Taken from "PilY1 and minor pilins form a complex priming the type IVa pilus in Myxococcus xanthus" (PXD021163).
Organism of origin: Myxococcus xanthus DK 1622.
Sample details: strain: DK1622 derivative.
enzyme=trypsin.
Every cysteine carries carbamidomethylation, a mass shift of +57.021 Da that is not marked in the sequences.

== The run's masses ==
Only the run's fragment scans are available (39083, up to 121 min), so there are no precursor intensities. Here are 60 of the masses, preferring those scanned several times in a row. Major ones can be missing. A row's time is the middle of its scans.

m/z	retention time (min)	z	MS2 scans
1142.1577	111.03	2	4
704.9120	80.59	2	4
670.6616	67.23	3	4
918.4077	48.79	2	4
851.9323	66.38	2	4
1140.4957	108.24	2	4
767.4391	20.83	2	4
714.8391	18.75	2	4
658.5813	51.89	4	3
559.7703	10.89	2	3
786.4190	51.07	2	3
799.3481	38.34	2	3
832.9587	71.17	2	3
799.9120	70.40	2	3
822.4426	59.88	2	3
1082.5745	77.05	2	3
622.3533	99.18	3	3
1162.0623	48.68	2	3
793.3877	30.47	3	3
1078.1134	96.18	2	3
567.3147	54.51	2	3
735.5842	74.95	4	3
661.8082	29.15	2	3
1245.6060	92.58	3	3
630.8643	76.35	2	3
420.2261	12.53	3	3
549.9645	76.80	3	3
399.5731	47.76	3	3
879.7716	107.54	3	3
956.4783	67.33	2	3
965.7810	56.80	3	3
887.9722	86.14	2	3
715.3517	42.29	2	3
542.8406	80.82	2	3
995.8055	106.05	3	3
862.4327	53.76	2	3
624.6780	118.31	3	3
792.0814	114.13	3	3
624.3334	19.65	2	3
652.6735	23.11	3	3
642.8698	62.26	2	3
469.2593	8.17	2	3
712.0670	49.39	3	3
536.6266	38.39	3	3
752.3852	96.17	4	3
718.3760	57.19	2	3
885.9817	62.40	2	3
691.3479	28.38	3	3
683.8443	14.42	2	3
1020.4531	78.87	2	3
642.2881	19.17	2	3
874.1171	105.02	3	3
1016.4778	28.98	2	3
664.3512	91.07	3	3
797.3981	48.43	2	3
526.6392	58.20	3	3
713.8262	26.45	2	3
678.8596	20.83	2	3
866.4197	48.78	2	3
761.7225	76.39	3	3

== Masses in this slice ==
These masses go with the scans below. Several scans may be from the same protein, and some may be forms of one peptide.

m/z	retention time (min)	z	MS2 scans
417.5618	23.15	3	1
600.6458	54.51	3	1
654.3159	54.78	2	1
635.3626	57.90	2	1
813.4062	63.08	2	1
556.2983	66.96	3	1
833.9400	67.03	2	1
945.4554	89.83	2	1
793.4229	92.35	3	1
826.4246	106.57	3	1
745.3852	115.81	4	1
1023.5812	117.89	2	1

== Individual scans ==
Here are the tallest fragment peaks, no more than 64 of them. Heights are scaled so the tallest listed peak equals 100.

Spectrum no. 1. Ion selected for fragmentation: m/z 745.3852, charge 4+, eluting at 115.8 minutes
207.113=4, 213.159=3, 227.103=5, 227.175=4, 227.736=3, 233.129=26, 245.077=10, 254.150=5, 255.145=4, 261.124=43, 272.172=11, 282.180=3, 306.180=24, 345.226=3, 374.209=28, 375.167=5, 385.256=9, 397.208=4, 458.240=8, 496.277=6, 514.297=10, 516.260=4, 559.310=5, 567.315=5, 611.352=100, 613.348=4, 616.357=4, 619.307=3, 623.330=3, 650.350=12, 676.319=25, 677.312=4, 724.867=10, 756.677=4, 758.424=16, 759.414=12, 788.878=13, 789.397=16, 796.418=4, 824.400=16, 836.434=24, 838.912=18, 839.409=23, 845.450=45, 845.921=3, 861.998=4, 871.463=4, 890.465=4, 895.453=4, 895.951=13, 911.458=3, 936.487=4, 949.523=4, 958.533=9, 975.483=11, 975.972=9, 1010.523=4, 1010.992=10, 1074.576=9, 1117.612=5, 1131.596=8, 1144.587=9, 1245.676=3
Candidate: PYLPPDITGIEHAITSDEALSFPELPR - highly likely
Peak labels: 227.103: internal PE, 233.129: a2, 245.077: internal DE, 255.145: y2-NH3, 261.124: b2, 272.172: y2, 306.180: y5²⁺, 374.209: b3, 385.256: y3, 514.297: y4, 611.352: y5, 758.424: y6, 759.414: b14²⁺, 796.418: b7, 845.450: y7, 936.487: b9-H2O, 958.533: y8, 975.483: b18²⁺, 1010.992: b19²⁺

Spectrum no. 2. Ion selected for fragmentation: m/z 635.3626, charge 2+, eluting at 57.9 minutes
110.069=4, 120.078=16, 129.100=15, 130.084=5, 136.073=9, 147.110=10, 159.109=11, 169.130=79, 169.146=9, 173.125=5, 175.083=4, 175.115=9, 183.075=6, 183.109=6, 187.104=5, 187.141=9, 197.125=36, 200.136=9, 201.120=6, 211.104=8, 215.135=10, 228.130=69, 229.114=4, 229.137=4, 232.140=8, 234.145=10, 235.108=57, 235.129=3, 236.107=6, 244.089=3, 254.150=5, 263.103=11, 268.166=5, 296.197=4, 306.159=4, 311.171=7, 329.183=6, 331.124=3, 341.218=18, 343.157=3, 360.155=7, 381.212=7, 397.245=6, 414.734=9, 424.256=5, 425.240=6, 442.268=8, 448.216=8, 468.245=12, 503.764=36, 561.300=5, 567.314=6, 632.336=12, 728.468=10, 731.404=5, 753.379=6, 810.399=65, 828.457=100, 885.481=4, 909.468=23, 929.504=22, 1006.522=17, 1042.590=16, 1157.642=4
Candidate: INLTPVAISEGR - almost certain
Peak labels: 232.140: y2, 268.166: internal PVA, 311.171: internal NLT-H2O, 329.183: internal NLT, 341.218: b3, 414.734: y8²⁺, 424.256: b4-H2O, 425.240: b4-NH3, 442.268: b4, 448.216: y4, 561.300: y5, 632.336: y6, 731.404: y7, 828.457: y8, 929.504: y9, 1042.590: y10

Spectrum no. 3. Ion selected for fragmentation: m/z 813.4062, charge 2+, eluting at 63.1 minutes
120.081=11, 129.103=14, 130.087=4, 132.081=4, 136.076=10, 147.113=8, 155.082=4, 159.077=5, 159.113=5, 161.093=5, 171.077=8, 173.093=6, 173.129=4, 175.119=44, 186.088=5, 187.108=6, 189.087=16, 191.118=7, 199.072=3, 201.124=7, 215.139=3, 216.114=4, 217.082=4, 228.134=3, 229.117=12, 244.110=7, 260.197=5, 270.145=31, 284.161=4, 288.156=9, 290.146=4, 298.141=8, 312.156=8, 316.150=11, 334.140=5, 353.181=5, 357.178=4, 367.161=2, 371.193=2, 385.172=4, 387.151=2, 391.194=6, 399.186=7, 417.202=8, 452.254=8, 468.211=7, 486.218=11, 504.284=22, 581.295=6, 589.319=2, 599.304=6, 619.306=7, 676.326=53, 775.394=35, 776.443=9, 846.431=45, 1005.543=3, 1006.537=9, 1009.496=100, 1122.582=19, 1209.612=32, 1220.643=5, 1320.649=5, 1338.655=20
Candidate: TSVESIYAVGDITDR - almost certain
Peak labels: 136.076: immonium Y, 159.113: internal SV-CO, 161.093: a2, 171.077: b2-H2O, 173.129: internal SI-CO, 175.119: y1, 187.108: internal SV, 189.087: b2, 199.072: internal ES-H2O, 201.124: internal SI, 215.139: internal IT, 217.082: internal ES, 228.134: internal AVG, 229.117: internal VE, 270.145: b3-H2O, 288.156: b3, 290.146: y2, 298.141: internal SVE-H2O, 316.150: internal SVE, 391.194: y3, 399.186: b4-H2O, 417.202: b4, 486.218: b5-H2O, 599.304: b6-H2O, 619.306: y5, 676.326: y6, 775.394: y7, 846.431: y8, 1009.496: y9, 1122.582: y10, 1209.612: y11, 1320.649: y12-H2O, 1338.655: y12

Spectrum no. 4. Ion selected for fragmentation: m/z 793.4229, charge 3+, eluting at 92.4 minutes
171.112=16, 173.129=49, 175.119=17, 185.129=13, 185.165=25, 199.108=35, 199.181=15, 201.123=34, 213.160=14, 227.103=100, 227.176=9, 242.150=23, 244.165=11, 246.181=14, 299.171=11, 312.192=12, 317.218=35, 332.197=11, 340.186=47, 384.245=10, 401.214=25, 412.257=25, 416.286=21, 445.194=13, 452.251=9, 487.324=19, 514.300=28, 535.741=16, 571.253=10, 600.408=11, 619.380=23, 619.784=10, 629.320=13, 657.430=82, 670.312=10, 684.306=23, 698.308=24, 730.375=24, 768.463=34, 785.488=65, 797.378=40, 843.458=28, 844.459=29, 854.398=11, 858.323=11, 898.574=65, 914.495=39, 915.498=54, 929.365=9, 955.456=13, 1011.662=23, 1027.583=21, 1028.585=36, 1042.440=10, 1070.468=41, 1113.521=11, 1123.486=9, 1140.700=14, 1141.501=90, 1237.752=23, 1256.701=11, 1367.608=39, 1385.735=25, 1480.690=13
Candidate: VLGCHMVGTDAPEIIQGLAVAVK - almost certain
Peak labels: 171.112: internal LG, 185.129: internal LA, 185.165: a2, 199.108: internal PE-CO, 199.181: internal II-CO, 213.160: b2, 227.103: internal PE, 227.176: internal II, 242.150: internal IQ, 244.165: y5²⁺, 246.181: y2, 299.171: internal IQG, 317.218: y3, 340.186: internal PEI, 412.257: internal IIQG, 416.286: y4, 487.324: y5, 535.741: b10²⁺, 600.408: y6, 619.380: y12²⁺, 619.784: b12²⁺, 657.430: y7, 670.312: a6, 684.306: b13²⁺, 698.308: b6, 768.463: y8-NH3, 785.488: y8, 797.378: b7, 854.398: b8, 898.574: y9, 955.456: b9, 1011.662: y10, 1070.468: b10, 1140.700: y11, 1237.752: y12, 1367.608: b13, 1480.690: b14

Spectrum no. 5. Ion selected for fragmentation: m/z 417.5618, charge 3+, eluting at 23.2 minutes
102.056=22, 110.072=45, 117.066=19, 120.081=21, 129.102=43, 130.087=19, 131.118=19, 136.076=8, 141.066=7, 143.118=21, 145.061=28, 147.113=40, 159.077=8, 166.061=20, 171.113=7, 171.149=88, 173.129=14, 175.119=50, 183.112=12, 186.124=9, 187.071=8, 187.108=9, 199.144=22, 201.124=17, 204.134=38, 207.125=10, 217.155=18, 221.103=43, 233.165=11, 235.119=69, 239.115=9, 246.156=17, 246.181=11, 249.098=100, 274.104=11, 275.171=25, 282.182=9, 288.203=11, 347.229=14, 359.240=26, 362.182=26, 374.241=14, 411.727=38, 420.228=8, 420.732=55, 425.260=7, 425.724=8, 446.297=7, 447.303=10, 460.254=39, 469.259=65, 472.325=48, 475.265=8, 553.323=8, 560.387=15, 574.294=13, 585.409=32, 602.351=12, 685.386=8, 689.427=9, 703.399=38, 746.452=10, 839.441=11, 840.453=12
Candidate: VVDPHTVEVAGK - almost certain
Peak labels: 102.056: immonium E, 110.072: immonium H, 129.102: y1-H2O, 130.087: y1-NH3, 147.113: y1, 171.149: a2, 186.124: y2-H2O, 187.108: y2-NH3, 199.144: b2, 204.134: y2, 275.171: y3, 374.241: y4, 411.727: y8-H2O²⁺, 420.732: y8²⁺, 460.254: y9-H2O²⁺, 469.259: y9²⁺, 602.351: y6, 685.386: y7-H2O, 703.399: y7, 840.453: y8

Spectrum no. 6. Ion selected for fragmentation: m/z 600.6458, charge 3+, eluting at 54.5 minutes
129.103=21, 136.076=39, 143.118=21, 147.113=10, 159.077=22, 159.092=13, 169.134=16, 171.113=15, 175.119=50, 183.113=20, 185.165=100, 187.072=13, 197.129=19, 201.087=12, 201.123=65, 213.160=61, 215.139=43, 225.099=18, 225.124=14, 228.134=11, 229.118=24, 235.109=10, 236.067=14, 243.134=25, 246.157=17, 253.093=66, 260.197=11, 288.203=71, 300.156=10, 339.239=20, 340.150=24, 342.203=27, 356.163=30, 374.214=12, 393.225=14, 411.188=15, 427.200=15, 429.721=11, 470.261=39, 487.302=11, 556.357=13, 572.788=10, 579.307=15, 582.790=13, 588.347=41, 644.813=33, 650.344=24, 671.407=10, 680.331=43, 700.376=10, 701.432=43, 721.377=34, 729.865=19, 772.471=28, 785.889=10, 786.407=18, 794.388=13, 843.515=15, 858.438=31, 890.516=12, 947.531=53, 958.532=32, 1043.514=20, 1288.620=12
Candidate: VLEVASGTGQHAAWFAR - almost certain
Peak labels: 159.092: immonium W, 175.119: y1, 185.165: a2, 213.160: b2, 246.157: y2, 300.156: internal EVA, 342.203: b3, 393.225: y3, 429.721: y7²⁺, 572.788: y10²⁺, 579.307: y4, 644.813: y12²⁺, 650.344: y5, 680.331: y13²⁺, 721.377: y6, 729.865: y14²⁺, 794.388: y15²⁺, 858.438: y7, 1043.514: y9, 1288.620: y12
Probably mixed in: ELDAALTLAQR, 2+, precursor 600.83. Ions: 243.134: b2, 374.214: y3, 487.302: y4, 588.347: y5, 701.432: y6, 772.471: y7, 958.532: y9

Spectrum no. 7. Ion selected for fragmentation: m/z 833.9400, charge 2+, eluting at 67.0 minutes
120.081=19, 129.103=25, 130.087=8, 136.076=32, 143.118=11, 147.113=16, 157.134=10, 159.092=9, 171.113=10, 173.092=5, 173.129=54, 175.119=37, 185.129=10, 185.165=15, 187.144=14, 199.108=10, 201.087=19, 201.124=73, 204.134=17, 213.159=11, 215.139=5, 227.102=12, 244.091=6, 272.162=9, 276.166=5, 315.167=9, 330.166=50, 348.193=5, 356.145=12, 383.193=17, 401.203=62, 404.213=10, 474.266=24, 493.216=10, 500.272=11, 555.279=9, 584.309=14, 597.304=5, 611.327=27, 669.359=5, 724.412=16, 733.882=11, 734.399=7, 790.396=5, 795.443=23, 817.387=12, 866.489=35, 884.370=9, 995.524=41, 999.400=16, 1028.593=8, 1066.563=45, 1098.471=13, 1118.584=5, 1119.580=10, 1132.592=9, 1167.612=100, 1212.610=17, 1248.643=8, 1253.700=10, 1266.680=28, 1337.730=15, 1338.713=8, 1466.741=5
Candidate: SLEAVTAEAALHGLER - almost certain
Peak labels: 143.118: internal AV-CO, 157.134: internal AL-CO, 171.113: internal AV, 173.092: internal TA, 173.129: a2, 175.119: y1, 185.129: internal AL, 201.087: internal EA, 201.124: b2, 272.162: internal AVT, 330.166: b3, 383.193: b4-H2O, 401.203: b4, 474.266: y4, 500.272: b5, 584.309: y11²⁺, 597.304: b12²⁺, 611.327: y5, 669.359: y13²⁺, 724.412: y6, 733.882: y14²⁺, 795.443: y7, 866.489: y8, 995.524: y9, 1066.563: y10, 1167.612: y11, 1266.680: y12, 1337.730: y13

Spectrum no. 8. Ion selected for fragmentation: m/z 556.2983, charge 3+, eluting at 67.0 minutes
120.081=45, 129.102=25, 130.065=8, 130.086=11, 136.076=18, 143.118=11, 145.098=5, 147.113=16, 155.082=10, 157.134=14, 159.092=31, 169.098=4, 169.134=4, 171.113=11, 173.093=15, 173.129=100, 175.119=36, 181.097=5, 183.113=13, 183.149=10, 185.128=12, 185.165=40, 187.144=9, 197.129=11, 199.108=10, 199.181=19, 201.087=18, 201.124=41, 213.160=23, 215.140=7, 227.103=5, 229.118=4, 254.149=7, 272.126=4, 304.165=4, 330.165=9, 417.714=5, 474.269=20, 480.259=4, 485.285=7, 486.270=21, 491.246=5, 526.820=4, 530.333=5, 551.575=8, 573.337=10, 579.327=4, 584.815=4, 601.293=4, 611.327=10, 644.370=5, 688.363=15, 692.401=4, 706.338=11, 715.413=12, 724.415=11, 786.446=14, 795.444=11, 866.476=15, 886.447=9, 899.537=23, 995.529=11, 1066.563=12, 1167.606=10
The same neutral mass as scan 7, at another charge and at about the same time. The peaks in common include that scan's y4, y5, y6, y7, y8, y9, y10 and y11.
Candidate: SLEAVTAEAALHGLER - almost certain
Peak labels: 173.129: a2, 175.119: y1, 183.113: b2-H2O, 201.124: b2, 272.126: internal AEA, 304.165: y2, 330.165: b3, 474.269: y4, 611.327: y5, 724.415: y6, 795.444: y7, 866.476: y8, 995.529: y9, 1066.563: y10, 1167.606: y11

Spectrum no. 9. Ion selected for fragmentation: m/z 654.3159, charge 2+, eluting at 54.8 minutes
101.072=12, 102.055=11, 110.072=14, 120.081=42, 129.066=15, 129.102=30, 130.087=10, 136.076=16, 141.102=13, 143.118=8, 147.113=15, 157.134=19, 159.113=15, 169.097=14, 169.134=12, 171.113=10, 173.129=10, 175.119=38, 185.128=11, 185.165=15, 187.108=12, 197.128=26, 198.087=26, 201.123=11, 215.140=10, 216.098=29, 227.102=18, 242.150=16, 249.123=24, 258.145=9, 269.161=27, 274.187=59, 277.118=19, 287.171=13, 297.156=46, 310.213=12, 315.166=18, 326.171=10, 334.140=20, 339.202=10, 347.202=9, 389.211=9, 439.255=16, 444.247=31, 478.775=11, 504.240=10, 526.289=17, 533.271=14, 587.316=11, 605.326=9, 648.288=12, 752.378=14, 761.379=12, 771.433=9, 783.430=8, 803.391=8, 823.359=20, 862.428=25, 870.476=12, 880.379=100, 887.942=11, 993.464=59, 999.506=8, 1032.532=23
Candidate: GASVLGGFDDDVR - almost certain
Peak labels: 101.072: a2, 120.081: immonium F, 129.066: b2, 175.119: y1, 198.087: b3-H2O, 216.098: b3, 258.145: internal ASV, 274.187: y2, 287.171: a4, 297.156: b4-H2O, 315.166: b4, 389.211: y3, 504.240: y4, 823.359: y7, 880.379: y8, 993.464: y9

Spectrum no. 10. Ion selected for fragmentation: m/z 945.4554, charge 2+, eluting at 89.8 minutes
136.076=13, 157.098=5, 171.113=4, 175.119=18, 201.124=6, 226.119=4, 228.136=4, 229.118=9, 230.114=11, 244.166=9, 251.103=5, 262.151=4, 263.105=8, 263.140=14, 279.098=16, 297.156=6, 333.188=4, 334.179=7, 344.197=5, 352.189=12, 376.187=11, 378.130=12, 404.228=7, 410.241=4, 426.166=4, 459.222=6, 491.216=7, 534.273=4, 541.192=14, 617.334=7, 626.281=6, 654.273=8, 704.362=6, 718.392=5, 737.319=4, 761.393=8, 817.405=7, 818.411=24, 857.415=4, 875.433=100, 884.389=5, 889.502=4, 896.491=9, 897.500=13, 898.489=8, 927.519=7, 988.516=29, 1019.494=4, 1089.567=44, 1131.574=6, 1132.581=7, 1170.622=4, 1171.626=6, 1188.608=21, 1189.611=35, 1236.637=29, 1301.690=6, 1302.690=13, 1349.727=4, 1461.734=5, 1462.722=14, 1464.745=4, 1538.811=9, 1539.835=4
Candidate: YDFDLFTIGGGSGGVAASR - almost certain
Peak labels: 136.076: immonium Y, 157.098: internal GV, 171.113: internal IG, 175.119: y1, 201.124: internal DL-CO, 228.136: internal IGG, 229.118: internal DL, 230.114: internal AAS, 251.103: a2, 262.151: y2, 263.105: internal DF, 279.098: b2, 333.188: y3, 376.187: internal FDL, 378.130: internal DFD, 404.228: y4, 426.166: b3, 491.216: internal DFDL, 541.192: b4, 617.334: y7, 626.281: a5, 654.273: b5, 704.362: y8, 761.393: y9, 818.411: y10, 857.415: y11-H2O, 875.433: y11, 884.389: b7-H2O, 988.516: y12, 1089.567: y13, 1236.637: y14, 1349.727: y15, 1464.745: y16

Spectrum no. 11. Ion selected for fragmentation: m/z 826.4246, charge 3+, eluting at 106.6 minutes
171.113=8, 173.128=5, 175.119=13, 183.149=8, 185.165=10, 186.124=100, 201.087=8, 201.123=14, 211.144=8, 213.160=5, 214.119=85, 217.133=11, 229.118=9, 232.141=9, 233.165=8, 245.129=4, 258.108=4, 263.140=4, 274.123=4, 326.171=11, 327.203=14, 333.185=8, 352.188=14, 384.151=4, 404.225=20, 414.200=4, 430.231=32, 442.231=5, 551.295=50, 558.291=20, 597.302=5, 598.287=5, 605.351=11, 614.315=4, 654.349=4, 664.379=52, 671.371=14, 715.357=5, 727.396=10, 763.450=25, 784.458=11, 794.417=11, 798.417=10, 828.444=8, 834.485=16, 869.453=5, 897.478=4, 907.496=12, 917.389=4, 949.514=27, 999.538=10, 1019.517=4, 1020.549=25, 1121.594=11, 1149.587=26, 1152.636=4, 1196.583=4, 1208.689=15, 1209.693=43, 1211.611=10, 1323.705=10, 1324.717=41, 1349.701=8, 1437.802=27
Candidate: AEGGVSLLTGGGETVEADAVLFATGR - almost certain
Peak labels: 175.119: y1, 201.087: b2, 232.141: y2, 258.108: b3, 333.185: y3, 404.225: y4, 414.200: b5, 551.295: y5, 614.315: b7, 664.379: y6, 727.396: b8, 763.450: y7, 828.444: b9, 834.485: y8, 949.514: y9, 1020.549: y10, 1149.587: y11, 1349.701: y13
Probably mixed in: NVIDPLDVILGAPADK, 2+, precursor 825.46. Ions: 214.119: b2, 327.203: b3, 430.231: y4, 442.231: b4, 558.291: y6, 671.371: y7, 784.458: y8, 1208.689: y12

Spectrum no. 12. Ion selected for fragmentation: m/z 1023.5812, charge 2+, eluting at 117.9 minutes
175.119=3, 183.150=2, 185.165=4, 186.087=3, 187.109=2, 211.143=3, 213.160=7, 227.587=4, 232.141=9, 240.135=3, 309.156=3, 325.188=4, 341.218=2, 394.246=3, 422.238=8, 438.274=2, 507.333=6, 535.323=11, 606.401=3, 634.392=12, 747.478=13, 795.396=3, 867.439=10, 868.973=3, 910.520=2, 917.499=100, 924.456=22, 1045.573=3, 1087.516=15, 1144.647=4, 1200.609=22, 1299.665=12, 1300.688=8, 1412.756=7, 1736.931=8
Candidate: VLPPGGLLVLYGPYFVEGR - highly likely
Peak labels: 175.119: y1, 183.150: internal LP-CO, 185.165: a2, 211.143: internal LP, 213.160: b2, 232.141: y2, 309.156: internal PPGG, 325.188: internal PGGL, 341.218: internal GGLL, 422.238: internal PPGGL, 438.274: internal PGGLL, 535.323: internal PPGGLL, 606.401: a7, 634.392: b7, 747.478: b8, 867.439: y7, 868.973: y16²⁺, 917.499: y17²⁺, 924.456: y8, 1087.516: y9, 1200.609: y10, 1299.665: y11, 1412.756: y12, 1736.931: y16

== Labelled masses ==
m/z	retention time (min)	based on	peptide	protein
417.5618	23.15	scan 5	VVDPHTVEVAGK	gor
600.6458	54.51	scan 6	VLEVASGTGQHAAWFAR	SAM-dependent methyltransferase (Q1DES6)
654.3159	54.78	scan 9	GASVLGGFDDDVR	gor
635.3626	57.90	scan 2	INLTPVAISEGR	gor
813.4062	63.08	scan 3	TSVESIYAVGDITDR	gor
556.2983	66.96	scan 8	SLEAVTAEAALHGLER	SAM-dependent methyltransferase (Q1DES6)
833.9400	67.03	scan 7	SLEAVTAEAALHGLER	SAM-dependent methyltransferase (Q1DES6)
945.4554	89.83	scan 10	YDFDLFTIGGGSGGVAASR	gor
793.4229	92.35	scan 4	VLGCHMVGTDAPEIIQGLAVAVK	gor
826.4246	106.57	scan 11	AEGGVSLLTGGGETVEADAVLFATGR	gor
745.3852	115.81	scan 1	PYLPPDITGIEHAITSDEALSFPELPR	gor
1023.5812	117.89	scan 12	VLPPGGLLVLYGPYFVEGR	SAM-dependent methyltransferase (Q1DES6)

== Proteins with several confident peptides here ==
- Scans 1, 2, 3, 4, 5, 9, 10 and 11: 8 peptides of Glutathione reductase (gor, Q1D9Y5). These scans cover residues 4-22, 117-128, 143-169, 200-212, 239-264, 294-320 and 400-422 of its 472 residues.
- Scans 6, 7, 8 and 12: 3 peptides of SAM-dependent methyltransferase (MXAN_0579, Q1DES6). These scans cover residues 29-45, 122-140 and 164-179 of its 204 residues.